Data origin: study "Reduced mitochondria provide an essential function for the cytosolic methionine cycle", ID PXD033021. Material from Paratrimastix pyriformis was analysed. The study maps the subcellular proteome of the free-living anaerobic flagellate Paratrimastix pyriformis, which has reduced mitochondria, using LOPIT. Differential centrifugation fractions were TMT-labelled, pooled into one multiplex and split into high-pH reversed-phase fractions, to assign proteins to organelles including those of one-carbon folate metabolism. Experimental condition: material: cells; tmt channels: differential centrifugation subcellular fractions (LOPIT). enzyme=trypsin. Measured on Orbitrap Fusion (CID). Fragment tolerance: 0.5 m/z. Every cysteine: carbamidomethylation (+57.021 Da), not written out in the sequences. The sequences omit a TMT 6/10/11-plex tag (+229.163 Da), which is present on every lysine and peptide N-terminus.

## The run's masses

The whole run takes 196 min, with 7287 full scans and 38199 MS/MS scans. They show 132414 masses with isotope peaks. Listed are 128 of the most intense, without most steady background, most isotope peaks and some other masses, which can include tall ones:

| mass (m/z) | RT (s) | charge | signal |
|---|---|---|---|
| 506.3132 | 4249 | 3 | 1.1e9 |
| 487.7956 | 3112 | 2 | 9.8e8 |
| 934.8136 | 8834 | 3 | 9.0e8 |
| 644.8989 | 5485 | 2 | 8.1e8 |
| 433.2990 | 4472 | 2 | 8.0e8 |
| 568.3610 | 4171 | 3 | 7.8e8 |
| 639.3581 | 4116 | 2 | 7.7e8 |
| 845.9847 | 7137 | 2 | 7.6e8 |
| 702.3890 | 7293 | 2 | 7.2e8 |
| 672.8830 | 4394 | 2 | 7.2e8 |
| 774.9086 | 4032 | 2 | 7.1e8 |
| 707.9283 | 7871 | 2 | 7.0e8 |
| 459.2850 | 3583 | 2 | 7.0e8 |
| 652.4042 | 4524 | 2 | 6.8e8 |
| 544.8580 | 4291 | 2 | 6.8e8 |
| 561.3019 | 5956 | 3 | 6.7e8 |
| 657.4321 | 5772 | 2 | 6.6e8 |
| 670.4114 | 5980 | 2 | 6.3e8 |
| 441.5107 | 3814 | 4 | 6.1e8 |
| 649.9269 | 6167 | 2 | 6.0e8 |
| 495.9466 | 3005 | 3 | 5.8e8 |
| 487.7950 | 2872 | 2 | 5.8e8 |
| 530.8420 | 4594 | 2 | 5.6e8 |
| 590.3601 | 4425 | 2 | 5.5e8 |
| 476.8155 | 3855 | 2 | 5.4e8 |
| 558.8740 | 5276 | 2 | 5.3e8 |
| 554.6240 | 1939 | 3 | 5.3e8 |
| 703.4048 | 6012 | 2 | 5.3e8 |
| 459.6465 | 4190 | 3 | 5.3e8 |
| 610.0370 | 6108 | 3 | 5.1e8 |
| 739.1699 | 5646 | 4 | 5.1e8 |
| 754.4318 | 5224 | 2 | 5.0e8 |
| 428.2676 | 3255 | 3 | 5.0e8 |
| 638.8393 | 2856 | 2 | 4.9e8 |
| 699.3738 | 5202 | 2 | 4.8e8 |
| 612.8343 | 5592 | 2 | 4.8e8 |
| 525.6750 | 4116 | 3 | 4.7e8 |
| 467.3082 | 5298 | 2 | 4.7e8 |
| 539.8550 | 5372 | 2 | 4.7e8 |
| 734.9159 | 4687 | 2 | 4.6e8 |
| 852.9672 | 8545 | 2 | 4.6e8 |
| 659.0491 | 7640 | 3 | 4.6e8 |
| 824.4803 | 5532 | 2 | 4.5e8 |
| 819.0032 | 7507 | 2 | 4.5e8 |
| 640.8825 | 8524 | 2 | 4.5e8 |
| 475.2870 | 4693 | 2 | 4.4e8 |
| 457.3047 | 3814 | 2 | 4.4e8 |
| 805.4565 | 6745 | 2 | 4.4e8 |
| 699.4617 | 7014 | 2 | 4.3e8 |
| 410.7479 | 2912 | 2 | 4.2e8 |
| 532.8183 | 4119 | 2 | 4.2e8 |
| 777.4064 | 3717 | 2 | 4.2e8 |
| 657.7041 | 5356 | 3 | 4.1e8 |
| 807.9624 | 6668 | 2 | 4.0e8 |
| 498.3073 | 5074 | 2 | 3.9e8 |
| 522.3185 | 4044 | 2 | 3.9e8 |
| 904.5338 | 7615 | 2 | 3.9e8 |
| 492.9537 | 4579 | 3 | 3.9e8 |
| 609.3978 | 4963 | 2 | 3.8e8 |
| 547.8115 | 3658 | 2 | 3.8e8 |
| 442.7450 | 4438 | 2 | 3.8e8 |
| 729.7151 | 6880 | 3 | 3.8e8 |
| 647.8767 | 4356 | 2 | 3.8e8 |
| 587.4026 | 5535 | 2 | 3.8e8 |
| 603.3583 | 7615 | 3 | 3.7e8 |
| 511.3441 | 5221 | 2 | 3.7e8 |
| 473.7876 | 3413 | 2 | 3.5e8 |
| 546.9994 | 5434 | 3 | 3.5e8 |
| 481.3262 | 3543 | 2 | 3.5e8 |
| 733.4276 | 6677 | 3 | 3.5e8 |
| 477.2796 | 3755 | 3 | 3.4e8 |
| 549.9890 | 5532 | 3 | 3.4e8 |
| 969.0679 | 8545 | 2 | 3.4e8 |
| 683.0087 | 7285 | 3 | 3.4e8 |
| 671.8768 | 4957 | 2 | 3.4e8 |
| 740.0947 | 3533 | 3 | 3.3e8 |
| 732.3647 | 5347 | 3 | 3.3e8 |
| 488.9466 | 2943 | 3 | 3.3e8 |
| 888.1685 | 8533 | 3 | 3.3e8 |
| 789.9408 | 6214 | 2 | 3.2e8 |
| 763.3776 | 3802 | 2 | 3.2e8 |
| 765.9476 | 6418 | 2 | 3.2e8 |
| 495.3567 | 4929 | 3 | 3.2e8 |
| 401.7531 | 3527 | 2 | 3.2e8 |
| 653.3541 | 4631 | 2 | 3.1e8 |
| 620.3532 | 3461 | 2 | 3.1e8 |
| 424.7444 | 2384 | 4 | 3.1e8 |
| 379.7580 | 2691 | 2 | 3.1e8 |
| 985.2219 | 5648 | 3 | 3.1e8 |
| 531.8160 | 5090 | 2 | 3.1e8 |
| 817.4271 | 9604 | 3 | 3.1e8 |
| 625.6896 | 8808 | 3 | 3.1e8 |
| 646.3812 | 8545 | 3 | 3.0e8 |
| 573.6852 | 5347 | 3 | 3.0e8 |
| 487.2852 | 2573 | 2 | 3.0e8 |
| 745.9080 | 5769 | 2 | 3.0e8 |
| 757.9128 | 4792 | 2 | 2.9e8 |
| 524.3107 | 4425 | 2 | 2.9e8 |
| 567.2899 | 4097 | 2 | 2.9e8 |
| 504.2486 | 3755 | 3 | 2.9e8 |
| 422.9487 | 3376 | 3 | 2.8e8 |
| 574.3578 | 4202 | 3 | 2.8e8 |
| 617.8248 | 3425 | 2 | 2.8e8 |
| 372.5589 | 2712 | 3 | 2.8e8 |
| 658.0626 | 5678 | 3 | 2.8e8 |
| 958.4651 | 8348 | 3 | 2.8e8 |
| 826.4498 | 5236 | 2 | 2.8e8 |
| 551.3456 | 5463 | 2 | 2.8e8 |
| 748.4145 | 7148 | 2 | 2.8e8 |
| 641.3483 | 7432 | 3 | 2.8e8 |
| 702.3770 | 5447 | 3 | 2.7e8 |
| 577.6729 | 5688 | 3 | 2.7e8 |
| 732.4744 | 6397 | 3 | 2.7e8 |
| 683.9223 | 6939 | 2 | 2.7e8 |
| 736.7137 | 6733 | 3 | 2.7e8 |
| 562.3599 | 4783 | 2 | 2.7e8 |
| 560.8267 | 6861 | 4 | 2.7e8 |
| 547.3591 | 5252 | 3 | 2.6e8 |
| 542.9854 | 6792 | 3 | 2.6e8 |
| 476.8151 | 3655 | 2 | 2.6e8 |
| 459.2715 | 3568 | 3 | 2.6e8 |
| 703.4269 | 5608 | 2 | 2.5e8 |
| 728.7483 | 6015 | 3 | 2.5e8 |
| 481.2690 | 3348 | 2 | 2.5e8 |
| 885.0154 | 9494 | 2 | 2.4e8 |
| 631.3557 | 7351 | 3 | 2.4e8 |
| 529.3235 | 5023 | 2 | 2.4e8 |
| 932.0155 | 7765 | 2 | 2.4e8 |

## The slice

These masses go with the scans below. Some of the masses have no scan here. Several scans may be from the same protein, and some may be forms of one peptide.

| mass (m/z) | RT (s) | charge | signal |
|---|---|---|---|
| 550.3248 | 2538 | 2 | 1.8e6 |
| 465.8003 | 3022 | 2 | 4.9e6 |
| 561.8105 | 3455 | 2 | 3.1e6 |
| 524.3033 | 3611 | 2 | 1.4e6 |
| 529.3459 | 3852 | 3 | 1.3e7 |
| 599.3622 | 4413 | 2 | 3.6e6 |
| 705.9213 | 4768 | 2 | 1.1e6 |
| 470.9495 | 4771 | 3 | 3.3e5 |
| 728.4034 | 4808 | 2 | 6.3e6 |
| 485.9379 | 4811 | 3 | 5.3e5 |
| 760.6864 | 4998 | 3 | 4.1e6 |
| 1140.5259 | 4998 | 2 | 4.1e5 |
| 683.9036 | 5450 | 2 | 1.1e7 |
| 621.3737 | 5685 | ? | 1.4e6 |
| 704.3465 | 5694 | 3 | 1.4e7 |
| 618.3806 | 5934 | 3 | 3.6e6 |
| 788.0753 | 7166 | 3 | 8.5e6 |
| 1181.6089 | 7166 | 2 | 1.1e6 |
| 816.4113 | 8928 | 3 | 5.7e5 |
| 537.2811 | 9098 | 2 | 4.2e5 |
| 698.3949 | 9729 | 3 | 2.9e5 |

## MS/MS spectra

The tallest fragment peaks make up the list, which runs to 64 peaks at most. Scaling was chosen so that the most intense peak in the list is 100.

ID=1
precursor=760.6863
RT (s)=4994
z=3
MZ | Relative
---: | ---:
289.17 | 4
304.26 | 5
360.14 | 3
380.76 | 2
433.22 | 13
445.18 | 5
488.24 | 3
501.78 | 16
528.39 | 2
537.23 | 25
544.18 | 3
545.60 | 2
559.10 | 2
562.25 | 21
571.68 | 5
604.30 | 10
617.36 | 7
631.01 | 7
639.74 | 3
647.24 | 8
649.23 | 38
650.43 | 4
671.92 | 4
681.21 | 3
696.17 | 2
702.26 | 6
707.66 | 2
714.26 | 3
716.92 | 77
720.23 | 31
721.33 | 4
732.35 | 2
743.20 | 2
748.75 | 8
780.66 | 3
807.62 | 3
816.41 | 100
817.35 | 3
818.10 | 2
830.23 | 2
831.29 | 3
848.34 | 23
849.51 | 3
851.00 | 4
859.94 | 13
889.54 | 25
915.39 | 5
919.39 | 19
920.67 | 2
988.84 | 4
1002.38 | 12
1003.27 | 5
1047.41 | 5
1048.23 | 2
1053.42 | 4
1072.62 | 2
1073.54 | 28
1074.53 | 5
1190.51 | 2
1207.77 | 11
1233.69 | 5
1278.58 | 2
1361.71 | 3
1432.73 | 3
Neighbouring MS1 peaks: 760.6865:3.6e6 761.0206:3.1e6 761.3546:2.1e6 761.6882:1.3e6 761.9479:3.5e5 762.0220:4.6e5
Rank 1: GACELELACQAQASEEER, 99%
Ion assignments: 304.26 = y2 | 433.22 = y3 | 562.25 = y4 | 649.23 = y5 | 720.23 = y6 | 848.34 = y7 | 919.39 = y8 | 1047.41 = y9 | 604.30 = y10(2+) | 1278.58 = y11 | 639.74 = y11(2+) | 647.24 = b4 | 889.54 = b6 | 1002.38 = b7 | 501.78 = b7(2+) | 1073.54 = b8 | 537.23 = b8(2+) | 1233.69 = b9 | 617.36 = b9(2+) | 1361.71 = b10 | 681.21 = b10(2+) | 1432.73 = b11 | 716.92 = b11(2+) | 816.41 = b13(2+) | 859.94 = b14(2+) | 1053.42 = b17(2+) | 544.18 = y4-18 | 702.26 = y6-18 | 831.29 = y7-17 | 851.00 = b14-18(2+) | 915.39 = b15-18(2+) | 650.43 = y5 13C | 721.33 = y6 13C | 849.51 = y7 13C | 1003.27 = b7 13C | 1048.23 = y9 13C | 1074.53 = b8 13C

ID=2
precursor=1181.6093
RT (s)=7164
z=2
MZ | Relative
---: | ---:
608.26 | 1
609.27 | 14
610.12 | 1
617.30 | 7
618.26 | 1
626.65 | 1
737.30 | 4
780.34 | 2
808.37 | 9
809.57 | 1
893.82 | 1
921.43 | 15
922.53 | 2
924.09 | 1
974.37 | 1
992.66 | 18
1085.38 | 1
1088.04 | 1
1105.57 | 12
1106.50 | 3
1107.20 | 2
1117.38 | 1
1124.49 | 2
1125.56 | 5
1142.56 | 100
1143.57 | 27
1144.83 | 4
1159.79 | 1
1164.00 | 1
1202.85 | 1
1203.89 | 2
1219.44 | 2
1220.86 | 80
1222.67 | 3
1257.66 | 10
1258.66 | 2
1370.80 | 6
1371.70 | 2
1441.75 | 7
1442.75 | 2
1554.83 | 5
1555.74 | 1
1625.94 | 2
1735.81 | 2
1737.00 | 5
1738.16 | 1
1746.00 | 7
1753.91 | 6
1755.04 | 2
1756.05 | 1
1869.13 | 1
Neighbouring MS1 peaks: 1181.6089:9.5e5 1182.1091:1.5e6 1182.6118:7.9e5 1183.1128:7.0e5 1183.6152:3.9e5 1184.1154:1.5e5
Rank 1: TYDQALAIDPANQDLLESR, 99%
Ion assignments: 617.30 = y5 | 1142.56 = y10 | 1257.66 = y11 | 1441.75 = y13 | 1554.83 = y14 | 1625.94 = y15 | 1753.91 = y16 | 609.27 = b3 | 737.30 = b4 | 808.37 = b5 | 921.43 = b6 | 992.66 = b7 | 1105.57 = b8 | 1220.86 = b9 | 1746.00 = b14 | 1124.49 = y10-18 | 1125.56 = y10-17 | 1737.00 = y16-17 | 610.12 = b3 13C | 618.26 = y5 13C | 809.57 = b5 13C | 922.53 = b6 13C | 1106.50 = b8 13C | 1143.57 = y10 13C | 1258.66 = y11 13C | 1442.75 = y13 13C | 1555.74 = y14 13C | 1738.16 = y16-17 13C | 1755.04 = y16 13C

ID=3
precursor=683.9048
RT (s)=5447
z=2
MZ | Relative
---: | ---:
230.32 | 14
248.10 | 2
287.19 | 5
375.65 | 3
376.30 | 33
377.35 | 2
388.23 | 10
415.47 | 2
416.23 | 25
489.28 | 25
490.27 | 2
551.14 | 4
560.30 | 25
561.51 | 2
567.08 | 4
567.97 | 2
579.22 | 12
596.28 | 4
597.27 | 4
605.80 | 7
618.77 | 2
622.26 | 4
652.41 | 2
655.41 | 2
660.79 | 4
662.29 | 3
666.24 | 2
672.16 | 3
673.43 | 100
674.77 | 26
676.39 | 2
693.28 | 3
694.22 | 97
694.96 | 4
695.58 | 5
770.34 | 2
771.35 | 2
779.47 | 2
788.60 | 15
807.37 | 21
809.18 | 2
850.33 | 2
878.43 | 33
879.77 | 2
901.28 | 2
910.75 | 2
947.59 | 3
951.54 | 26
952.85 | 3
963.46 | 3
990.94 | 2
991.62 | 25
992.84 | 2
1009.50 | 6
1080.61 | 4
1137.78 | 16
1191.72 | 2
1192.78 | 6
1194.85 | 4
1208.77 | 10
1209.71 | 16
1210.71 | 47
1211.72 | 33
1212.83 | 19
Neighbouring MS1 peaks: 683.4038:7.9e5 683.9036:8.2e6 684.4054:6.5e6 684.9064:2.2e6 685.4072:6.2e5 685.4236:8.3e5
Rank 1: GEYDLALK, 99%
Ion assignments: 376.30 = y1 | 489.28 = y2 | 560.30 = y3 | 673.43 = y4 | 788.60 = y5 | 951.54 = y6 | 1080.61 = y7 | 287.19 = b1 | 416.23 = b2 | 579.22 = b3 | 694.22 = b4 | 807.37 = b5 | 878.43 = b6 | 991.62 = b7 | 770.34 = y5-18 | 676.39 = b4-18 | 388.23 = a2 | 551.14 = a3 | 850.33 = a6 | 963.46 = a7 | 674.77 = parent-18(2+) | 377.35 = y1 13C | 490.27 = y2 13C

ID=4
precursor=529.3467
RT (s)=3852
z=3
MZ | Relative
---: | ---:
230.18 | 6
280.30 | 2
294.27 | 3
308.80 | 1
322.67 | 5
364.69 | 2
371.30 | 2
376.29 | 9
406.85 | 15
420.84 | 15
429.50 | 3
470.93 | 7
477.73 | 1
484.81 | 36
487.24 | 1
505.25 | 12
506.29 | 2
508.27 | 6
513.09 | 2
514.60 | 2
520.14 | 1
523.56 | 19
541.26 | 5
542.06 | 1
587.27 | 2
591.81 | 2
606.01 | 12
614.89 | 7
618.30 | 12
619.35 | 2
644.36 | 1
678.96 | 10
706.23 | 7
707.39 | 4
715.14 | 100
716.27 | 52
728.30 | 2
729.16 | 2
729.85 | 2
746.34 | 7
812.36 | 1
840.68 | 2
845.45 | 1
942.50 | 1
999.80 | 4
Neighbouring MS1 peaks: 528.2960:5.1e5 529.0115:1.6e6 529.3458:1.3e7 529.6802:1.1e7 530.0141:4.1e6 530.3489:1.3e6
Rank 1: KGPVQLEK, 99%
Ion assignments: 376.29 = y1 | 505.25 = y2 | 618.30 = y3 | 746.34 = y4 | 845.45 = y5 | 942.50 = y6 | 587.27 = b1 | 294.27 = b1(2+) | 322.67 = b2(2+) | 840.68 = b4 | 420.84 = b4(2+) | 484.81 = b5(2+) | 541.26 = b6(2+) | 606.01 = b7(2+) | 523.56 = parent-18(3+) | 506.29 = y2 13C | 619.35 = y3 13C

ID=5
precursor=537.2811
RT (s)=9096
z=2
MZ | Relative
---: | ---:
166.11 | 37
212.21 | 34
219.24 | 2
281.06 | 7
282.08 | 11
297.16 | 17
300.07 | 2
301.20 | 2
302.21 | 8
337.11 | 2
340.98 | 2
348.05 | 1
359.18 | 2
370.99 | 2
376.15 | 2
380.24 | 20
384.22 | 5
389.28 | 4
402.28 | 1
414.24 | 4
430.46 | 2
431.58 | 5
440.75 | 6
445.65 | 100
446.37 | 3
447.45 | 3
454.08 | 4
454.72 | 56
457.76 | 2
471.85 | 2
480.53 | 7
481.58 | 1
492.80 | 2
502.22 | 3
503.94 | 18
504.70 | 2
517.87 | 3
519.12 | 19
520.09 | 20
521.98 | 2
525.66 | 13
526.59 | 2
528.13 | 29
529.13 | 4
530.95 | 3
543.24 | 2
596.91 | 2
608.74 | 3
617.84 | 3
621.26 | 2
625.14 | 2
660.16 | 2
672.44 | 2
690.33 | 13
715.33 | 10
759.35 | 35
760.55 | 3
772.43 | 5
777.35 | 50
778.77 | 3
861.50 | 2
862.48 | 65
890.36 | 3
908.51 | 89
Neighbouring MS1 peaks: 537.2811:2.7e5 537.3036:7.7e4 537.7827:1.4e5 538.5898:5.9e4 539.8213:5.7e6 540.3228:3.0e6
Rank 1: AIEFSMF, 99%
Ion assignments: 166.11 = y1 | 297.16 = y2 | 384.22 = y3 | 414.24 = b2 | 690.33 = b4 | 777.35 = b5 | 908.51 = b6 | 672.44 = b4-18 | 528.13 = parent-18(2+)

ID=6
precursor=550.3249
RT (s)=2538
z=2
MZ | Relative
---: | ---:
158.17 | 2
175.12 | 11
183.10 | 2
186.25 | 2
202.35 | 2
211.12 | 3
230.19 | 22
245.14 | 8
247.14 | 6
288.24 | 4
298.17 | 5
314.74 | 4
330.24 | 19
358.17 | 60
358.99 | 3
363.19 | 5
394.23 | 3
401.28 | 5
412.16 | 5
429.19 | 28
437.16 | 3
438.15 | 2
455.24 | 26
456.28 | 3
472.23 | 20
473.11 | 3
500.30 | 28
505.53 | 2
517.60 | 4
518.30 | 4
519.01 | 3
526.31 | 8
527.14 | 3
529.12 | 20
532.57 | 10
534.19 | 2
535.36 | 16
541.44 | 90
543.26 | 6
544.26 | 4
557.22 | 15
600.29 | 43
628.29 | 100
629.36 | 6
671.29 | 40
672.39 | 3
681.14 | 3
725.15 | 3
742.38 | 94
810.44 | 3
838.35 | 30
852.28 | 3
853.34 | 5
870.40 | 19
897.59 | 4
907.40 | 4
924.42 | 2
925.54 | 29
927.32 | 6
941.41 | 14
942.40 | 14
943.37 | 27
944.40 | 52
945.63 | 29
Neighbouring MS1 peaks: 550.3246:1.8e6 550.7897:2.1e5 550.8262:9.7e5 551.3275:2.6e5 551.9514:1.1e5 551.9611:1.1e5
Rank 1: QAAGAPLSR, 99%
Ion assignments: 175.12 = y1 | 543.26 = y5 | 600.29 = y6 | 671.29 = y7 | 742.38 = y8 | 358.17 = b1 | 429.19 = b2 | 500.30 = b3 | 557.22 = b4 | 628.29 = b5 | 838.35 = b7 | 925.54 = b8 | 245.14 = y2-17 | 455.24 = y4-17 | 526.31 = y5-17 | 412.16 = b2-17 | 907.40 = b8-18 | 330.24 = a1 | 401.28 = a2 | 810.44 = a7 | 472.23 = y4 or a3 | 541.44 = parent-18(2+) | 358.99 = b1 13C | 456.28 = y4-17 13C | 527.14 = y5-17 13C | 629.36 = b5 13C | 672.39 = y7 13C

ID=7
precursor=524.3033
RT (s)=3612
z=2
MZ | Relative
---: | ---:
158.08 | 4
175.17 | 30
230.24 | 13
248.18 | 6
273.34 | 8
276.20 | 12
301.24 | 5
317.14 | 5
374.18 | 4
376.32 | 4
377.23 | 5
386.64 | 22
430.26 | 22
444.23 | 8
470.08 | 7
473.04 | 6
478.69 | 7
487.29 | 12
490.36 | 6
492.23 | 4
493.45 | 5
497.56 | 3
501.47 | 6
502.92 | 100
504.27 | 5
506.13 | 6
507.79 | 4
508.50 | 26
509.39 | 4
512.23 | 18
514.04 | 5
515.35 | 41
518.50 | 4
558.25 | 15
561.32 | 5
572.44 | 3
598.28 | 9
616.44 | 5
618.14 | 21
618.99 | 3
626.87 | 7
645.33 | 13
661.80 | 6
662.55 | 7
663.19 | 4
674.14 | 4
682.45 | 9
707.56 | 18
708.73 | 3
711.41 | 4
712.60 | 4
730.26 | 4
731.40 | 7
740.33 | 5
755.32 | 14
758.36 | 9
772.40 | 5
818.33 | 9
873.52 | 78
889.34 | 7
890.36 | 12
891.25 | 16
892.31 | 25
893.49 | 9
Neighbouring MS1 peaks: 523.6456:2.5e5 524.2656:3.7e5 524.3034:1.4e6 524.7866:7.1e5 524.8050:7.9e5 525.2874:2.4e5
Rank 1: SGLASLDR, 99%
Ion assignments: 175.17 = y1 | 490.36 = y4 | 561.32 = y5 | 731.40 = y7 | 317.14 = b1 | 374.18 = b2 | 487.29 = b3 | 558.25 = b4 | 645.33 = b5 | 758.36 = b6 | 873.52 = b7 | 158.08 = y1-17 | 740.33 = b6-18 | 515.35 = parent-18(2+)

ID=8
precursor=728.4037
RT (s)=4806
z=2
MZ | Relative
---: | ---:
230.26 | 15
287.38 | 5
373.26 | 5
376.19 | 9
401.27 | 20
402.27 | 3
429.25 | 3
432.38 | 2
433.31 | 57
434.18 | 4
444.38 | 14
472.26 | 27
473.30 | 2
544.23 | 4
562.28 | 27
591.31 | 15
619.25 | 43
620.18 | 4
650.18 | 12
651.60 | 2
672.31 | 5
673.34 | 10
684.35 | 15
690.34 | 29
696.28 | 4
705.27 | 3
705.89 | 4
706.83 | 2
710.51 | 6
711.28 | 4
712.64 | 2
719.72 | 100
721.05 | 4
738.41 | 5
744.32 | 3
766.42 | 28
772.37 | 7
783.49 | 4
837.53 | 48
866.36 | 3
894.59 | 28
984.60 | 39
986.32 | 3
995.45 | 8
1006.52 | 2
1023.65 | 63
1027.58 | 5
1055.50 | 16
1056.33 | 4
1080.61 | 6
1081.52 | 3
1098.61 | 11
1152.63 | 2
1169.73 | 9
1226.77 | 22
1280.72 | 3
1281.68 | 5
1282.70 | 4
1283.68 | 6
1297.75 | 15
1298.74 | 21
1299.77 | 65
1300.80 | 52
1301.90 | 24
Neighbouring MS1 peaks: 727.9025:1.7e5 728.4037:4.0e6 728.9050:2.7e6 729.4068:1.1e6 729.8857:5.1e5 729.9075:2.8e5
Rank 1: GNAFFQEGK, 99%
Ion assignments: 376.19 = y1 | 433.31 = y2 | 562.28 = y3 | 690.34 = y4 | 837.53 = y5 | 984.60 = y6 | 1055.50 = y7 | 1169.73 = y8 | 287.38 = b1 | 401.27 = b2 | 472.26 = b3 | 619.25 = b4 | 766.42 = b5 | 894.59 = b6 | 1023.65 = b7 | 1080.61 = b8 | 544.23 = y3-18 | 672.31 = y4-18 | 673.34 = y4-17 | 1152.63 = y8-17 | 1006.52 = b7-17 | 373.26 = a2 | 444.38 = a3 | 591.31 = a4 | 738.41 = a5 | 995.45 = a7 | 719.72 = parent-18(2+) | 402.27 = b2 13C | 434.18 = y2 13C | 473.30 = b3 13C | 620.18 = b4 13C | 1056.33 = y7 13C | 1081.52 = b8 13C

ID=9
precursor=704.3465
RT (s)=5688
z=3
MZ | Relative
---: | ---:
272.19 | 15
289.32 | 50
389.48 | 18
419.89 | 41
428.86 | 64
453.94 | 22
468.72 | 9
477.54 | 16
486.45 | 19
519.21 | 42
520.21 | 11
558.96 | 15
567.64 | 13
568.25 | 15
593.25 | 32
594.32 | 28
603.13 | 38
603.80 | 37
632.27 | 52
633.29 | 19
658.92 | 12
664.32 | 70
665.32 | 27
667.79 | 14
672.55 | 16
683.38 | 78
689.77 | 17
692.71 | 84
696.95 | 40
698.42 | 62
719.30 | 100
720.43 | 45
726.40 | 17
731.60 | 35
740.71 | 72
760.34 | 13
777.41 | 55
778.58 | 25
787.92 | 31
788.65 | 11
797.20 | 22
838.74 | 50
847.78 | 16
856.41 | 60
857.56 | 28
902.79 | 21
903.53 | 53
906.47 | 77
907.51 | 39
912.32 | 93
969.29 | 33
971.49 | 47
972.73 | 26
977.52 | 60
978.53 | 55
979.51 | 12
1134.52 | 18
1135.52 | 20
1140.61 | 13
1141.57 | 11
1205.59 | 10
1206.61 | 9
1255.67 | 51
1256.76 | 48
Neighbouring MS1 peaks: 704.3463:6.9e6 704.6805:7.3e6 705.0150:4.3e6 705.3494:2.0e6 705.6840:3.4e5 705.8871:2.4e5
Rank 1: YAEALEAYDHSLTENR, 99%
Ion assignments: 289.32 = y2 | 519.21 = y4 | 632.27 = y5 | 719.30 = y6 | 856.41 = y7 | 428.86 = y7(2+) | 971.49 = y8 | 486.45 = y8(2+) | 1134.52 = y9 | 1205.59 = y10 | 603.13 = y10(2+) | 667.79 = y11(2+) | 593.25 = b3 | 664.32 = b4 | 777.41 = b5 | 906.47 = b6 | 453.94 = b6(2+) | 977.52 = b7 | 1140.61 = b8 | 1255.67 = b9 | 696.95 = b10(2+) | 740.71 = b11(2+) | 797.20 = b12(2+) | 847.78 = b13(2+) | 912.32 = b14(2+) | 969.29 = b15(2+) | 272.19 = y2-17 | 558.96 = y9-18(2+) | 658.92 = y11-18(2+) | 567.64 = y9(2+) or y15-18(3+) | 760.34 = y13(2+) or b5-17 | 698.42 = parent-18(3+) | 520.21 = y4 13C | 633.29 = y5 13C | 665.32 = b4 13C | 720.43 = y6 13C | 778.58 = b5 13C | 857.56 = y7 13C | 907.51 = b6 13C | 1141.57 = b8 13C | 1206.61 = y10 13C | 1256.76 = b9 13C

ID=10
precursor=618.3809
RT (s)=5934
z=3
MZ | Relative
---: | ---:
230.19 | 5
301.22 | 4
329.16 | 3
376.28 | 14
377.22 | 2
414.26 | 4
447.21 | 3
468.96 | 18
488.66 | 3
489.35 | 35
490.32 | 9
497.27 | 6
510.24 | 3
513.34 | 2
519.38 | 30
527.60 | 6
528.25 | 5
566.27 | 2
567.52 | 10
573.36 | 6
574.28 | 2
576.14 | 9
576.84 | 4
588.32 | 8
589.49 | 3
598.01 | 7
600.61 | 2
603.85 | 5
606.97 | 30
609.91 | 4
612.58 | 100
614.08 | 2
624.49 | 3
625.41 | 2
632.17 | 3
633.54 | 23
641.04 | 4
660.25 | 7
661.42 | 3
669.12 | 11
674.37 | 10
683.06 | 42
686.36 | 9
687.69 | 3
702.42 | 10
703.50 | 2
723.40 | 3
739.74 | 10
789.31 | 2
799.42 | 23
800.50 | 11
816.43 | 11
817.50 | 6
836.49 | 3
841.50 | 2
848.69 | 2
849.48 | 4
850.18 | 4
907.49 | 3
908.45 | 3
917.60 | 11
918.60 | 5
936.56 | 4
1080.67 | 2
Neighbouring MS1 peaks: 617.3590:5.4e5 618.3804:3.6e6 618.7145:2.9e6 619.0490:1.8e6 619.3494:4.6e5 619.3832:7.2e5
Rank 1: LTEIIHTNNVLK, 99%
Ion assignments: 376.28 = y1 | 489.35 = y2 | 588.32 = y3 | 702.42 = y4 | 816.43 = y5 | 917.60 = y6 | 641.04 = y9(2+) | 573.36 = b3 | 686.36 = b4 | 799.42 = b5 | 936.56 = b6 | 468.96 = b6(2+) | 519.38 = b7(2+) | 633.54 = b9(2+) | 683.06 = b10(2+) | 739.74 = b11(2+) | 567.52 = b8-18(2+) | 576.14 = b8(2+) or y8-17(2+) | 674.37 = b10-17(2+) or b10-18(2+) | 612.58 = parent-18(3+) | 377.22 = y1 13C | 490.32 = y2 13C | 574.28 = b3 13C | 589.49 = y3 13C | 703.50 = y4 13C | 800.50 = b5 13C | 817.50 = y5 13C

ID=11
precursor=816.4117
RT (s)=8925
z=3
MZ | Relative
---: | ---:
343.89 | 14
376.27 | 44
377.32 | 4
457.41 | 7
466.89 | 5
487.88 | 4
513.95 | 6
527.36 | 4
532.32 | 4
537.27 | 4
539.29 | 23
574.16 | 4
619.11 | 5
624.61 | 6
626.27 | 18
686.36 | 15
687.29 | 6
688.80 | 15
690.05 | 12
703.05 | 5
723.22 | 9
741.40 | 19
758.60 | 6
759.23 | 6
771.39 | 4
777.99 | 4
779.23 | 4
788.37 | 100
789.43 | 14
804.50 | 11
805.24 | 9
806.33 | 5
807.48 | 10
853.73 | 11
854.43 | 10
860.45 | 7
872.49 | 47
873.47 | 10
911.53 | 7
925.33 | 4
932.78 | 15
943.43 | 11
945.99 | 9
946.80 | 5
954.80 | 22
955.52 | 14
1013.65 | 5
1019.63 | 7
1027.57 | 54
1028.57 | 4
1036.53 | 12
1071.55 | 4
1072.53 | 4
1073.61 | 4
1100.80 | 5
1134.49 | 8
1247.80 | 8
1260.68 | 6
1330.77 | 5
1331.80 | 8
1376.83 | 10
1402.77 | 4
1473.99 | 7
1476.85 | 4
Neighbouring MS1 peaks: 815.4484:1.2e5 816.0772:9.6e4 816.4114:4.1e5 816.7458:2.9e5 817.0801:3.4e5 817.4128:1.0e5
Rank 1: QFQADLSDLEQAMDSYK, 99%
Ion assignments: 376.27 = y1 | 539.29 = y2 | 626.27 = y3 | 741.40 = y4 | 943.43 = y6 | 1071.55 = y7 | 758.60 = y11(2+) | 1019.63 = b7 | 1134.49 = b8 | 1376.83 = b10 | 688.80 = b10(2+) | 788.37 = b12(2+) | 853.73 = b13(2+) | 911.53 = b14(2+) | 954.80 = b15(2+) | 686.36 = b4-18 | 945.99 = b15-18(2+) | 1027.57 = b16-18(2+) | 872.49 = y5 or y13(2+) | 1036.53 = b16(2+) or y16-18(2+) | 377.32 = y1 13C

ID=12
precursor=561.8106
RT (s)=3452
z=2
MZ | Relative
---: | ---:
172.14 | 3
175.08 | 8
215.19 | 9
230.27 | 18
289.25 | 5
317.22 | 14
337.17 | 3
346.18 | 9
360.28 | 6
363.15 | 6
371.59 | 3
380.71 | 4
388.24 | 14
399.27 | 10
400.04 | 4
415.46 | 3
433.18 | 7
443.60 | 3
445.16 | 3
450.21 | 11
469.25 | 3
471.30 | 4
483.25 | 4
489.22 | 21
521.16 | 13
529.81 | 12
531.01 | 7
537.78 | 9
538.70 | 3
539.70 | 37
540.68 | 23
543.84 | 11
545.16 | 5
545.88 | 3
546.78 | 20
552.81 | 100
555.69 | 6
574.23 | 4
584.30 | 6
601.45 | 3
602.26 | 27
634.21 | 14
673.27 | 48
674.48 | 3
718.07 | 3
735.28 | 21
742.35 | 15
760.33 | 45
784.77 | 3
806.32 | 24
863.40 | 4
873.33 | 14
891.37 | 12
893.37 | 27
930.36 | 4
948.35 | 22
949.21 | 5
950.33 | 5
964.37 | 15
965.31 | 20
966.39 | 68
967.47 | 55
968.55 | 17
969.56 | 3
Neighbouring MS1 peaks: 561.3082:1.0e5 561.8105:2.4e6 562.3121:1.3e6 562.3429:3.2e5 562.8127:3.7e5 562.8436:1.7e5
Rank 1: SATLASMGR, 99%
Ion assignments: 175.08 = y1 | 363.15 = y3 | 450.21 = y4 | 521.16 = y5 | 634.21 = y6 | 735.28 = y7 | 806.32 = y8 | 317.22 = b1 | 388.24 = b2 | 489.22 = b3 | 602.26 = b4 | 673.27 = b5 | 760.33 = b6 | 891.37 = b7 | 948.35 = b8 | 433.18 = y4-17 | 471.30 = b3-18 | 584.30 = b4-18 | 742.35 = b6-18 | 873.33 = b7-18 | 930.36 = b8-18 | 289.25 = a1 | 360.28 = a2 | 863.40 = a7 | 552.81 = parent-18(2+) | 949.21 = b8 13C

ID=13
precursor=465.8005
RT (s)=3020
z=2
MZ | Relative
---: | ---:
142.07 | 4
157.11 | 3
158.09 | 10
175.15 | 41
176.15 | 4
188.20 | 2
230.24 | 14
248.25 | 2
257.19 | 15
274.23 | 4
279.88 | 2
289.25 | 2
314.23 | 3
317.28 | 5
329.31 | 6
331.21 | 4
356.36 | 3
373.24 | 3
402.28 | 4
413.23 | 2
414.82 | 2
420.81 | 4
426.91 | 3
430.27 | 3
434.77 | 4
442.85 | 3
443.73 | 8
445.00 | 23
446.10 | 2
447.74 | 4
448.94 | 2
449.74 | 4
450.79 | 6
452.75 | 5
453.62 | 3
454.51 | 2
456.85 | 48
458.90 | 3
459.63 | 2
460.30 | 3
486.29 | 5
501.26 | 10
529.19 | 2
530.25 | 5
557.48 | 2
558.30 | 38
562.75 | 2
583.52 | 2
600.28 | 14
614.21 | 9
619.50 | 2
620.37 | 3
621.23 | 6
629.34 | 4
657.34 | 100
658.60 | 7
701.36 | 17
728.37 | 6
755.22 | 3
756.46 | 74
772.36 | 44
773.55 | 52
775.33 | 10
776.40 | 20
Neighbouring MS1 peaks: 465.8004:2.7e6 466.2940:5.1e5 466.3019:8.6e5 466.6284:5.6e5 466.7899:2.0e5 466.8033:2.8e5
Rank 1: TAVVGVR, 99%
Ion assignments: 175.15 = y1 | 274.23 = y2 | 430.27 = y4 | 529.19 = y5 | 600.28 = y6 | 402.28 = b2 | 501.26 = b3 | 657.34 = b5 | 756.46 = b6 | 158.09 = y1-17 | 257.19 = y2-17 | 413.23 = y4-17 | 629.34 = a5 | 456.85 = parent-18(2+)

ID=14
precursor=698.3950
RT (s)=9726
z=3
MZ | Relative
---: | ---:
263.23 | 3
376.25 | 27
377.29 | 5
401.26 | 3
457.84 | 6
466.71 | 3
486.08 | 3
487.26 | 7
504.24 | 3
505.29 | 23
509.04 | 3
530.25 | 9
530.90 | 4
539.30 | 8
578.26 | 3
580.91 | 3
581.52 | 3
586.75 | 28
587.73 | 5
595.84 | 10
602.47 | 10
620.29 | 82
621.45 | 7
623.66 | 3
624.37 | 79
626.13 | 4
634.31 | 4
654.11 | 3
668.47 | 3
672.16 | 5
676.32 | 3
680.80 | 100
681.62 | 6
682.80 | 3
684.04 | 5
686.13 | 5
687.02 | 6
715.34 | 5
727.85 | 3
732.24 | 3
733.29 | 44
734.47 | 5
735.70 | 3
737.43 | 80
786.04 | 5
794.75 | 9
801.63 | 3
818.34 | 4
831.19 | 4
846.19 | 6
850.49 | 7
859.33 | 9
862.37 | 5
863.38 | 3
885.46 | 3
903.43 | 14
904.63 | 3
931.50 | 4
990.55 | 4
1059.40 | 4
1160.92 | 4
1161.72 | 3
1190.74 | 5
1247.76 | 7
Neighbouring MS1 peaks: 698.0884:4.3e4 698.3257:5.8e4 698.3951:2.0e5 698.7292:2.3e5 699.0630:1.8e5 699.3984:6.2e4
Rank 1: WAFVEQSLGLLDEK, 99%
Ion assignments: 376.25 = y1 | 505.29 = y2 | 620.29 = y3 | 903.43 = y6 | 634.31 = b3 | 862.37 = b5 | 990.55 = b6 | 539.30 = b7(2+) | 1190.74 = b8 | 595.84 = b8(2+) | 1247.76 = b9 | 624.37 = b9(2+) | 737.43 = b11(2+) | 794.75 = b12(2+) | 859.33 = b13(2+) | 602.47 = y3-18 | 885.46 = y6-18 | 530.25 = b7-18(2+) | 586.75 = b8-18(2+) | 680.80 = y10(2+) or b10(2+) | 733.29 = y4 or b4 | 377.29 = y1 13C | 621.45 = y3 13C | 863.38 = b5 13C

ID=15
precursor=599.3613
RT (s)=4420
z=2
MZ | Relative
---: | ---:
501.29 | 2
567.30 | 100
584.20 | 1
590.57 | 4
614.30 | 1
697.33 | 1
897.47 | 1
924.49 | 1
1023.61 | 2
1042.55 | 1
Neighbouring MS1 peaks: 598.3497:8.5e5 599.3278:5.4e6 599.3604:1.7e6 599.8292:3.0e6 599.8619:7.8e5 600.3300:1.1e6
Rank 1: AAELPVVNR, 99%
Ion assignments: 614.30 = b4 | 1023.61 = b8 | 567.30 = y5-17 | 590.57 = parent-18(2+)

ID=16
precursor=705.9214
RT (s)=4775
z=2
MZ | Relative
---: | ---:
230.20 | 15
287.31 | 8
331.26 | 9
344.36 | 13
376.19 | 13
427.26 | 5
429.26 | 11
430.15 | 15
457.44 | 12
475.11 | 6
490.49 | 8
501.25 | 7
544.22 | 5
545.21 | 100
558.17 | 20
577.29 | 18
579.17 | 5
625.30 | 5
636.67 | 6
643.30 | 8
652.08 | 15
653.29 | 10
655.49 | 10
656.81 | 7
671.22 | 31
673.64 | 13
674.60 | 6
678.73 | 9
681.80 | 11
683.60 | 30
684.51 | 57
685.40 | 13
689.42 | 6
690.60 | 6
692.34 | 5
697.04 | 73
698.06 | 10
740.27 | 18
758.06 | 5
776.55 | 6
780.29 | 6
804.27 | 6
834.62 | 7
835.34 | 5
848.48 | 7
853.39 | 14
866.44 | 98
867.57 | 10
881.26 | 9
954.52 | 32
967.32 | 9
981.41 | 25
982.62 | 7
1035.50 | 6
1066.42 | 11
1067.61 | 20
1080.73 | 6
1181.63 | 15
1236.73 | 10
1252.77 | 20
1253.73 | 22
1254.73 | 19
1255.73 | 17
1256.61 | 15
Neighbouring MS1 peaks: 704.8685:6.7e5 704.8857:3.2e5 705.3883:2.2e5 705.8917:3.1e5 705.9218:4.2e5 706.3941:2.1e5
Rank 1: NITLYSNK, 99%
Ion assignments: 376.19 = y1 | 490.49 = y2 | 577.29 = y3 | 740.27 = y4 | 853.39 = y5 | 427.26 = y5(2+) | 954.52 = y6 | 1067.61 = y7 | 344.36 = b1 | 457.44 = b2 | 558.17 = b3 | 671.22 = b4 | 834.62 = b5 | 1035.50 = b7 | 835.34 = y5-18 | 429.26 = a2 | 697.04 = parent-18(2+)

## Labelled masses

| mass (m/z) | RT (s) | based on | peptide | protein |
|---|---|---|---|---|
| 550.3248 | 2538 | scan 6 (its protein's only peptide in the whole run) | QAAGAPLSR | DUF4380 domain-containing protein (A0ABQ8UMW6) (rests on one peptide) |
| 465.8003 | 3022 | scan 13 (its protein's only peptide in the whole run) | TAVVGVR | TmcB/TmcC TPR repeats domain-containing protein (A0ABQ8UQV4) (rests on one peptide) |
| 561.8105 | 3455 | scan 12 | SATLASMGR | Hsp70-Hsp90 organizing protein 2 (A0ABQ8U510) |
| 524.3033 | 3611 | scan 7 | SGLASLDR | Uncharacterized protein (A0ABQ8UUS4) |
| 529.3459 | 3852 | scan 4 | KGPVQLEK | Hsp70-Hsp90 organizing protein 2 (A0ABQ8U510) |
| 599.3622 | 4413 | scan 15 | AAELPVVNR | DNA-directed RNA polymerase subunit (A0ABQ8UWU1) |
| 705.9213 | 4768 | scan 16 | NITLYSNK | Hsp70-Hsp90 organizing protein 2 (A0ABQ8U510) |
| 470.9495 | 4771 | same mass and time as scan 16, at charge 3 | NITLYSNK | Hsp70-Hsp90 organizing protein 2 (A0ABQ8U510) |
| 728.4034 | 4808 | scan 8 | GNAFFQEGK | Hsp70-Hsp90 organizing protein 2 (A0ABQ8U510) |
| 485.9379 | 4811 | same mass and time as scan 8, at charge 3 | GNAFFQEGK | Hsp70-Hsp90 organizing protein 2 (A0ABQ8U510) |
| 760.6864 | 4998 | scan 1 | GACELELACQAQASEEER | Hsp70-Hsp90 organizing protein 2 (A0ABQ8U510) |
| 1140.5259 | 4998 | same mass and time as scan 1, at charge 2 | GACELELACQAQASEEER | Hsp70-Hsp90 organizing protein 2 (A0ABQ8U510) |
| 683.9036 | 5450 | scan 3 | GEYDLALK | Hsp70-Hsp90 organizing protein 2 (A0ABQ8U510) |
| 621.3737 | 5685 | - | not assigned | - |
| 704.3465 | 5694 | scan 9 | YAEALEAYDHSLTENR | Hsp70-Hsp90 organizing protein 2 (A0ABQ8U510) |
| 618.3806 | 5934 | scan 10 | LTEIIHTNNVLK | DNA-directed RNA polymerase subunit (A0ABQ8UWU1) |
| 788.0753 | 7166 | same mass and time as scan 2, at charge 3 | TYDQALAIDPANQDLLESR | Hsp70-Hsp90 organizing protein 2 (A0ABQ8U510) |
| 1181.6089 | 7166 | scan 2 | TYDQALAIDPANQDLLESR | Hsp70-Hsp90 organizing protein 2 (A0ABQ8U510) |
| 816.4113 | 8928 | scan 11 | QFQADLSDLEQAMDSYK | Uncharacterized protein (A0ABQ8UUS4) |
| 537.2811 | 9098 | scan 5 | AIEFSMF | DNA-directed RNA polymerase subunit (A0ABQ8UWU1) |
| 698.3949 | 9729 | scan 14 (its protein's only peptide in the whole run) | WAFVEQSLGLLDEK | Uncharacterized protein (A0ABQ8UIW8) (rests on one peptide) |

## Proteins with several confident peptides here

- Scans 1, 2, 3, 4, 8, 9, 12 and 16: 8 peptides of Hsp70-Hsp90 organizing protein 2 (PAPYR_10873, A0ABQ8U510). These scans cover residues 17-24, 45-53, 151-158, 478-503, 548-563, 599-607 and 682-700 of its 780 residues.
- Scans 5, 10 and 15: 3 peptides of DNA-directed RNA polymerase subunit (PAPYR_1199, A0ABQ8UWU1). These scans cover residues 11-17, 25-33 and 273-284 of its 1470 residues.
- Scans 7 and 11: 2 peptides of Uncharacterized protein (PAPYR_3099, A0ABQ8UUS4). These scans cover residues 24-40 and 168-175 of its 238 residues.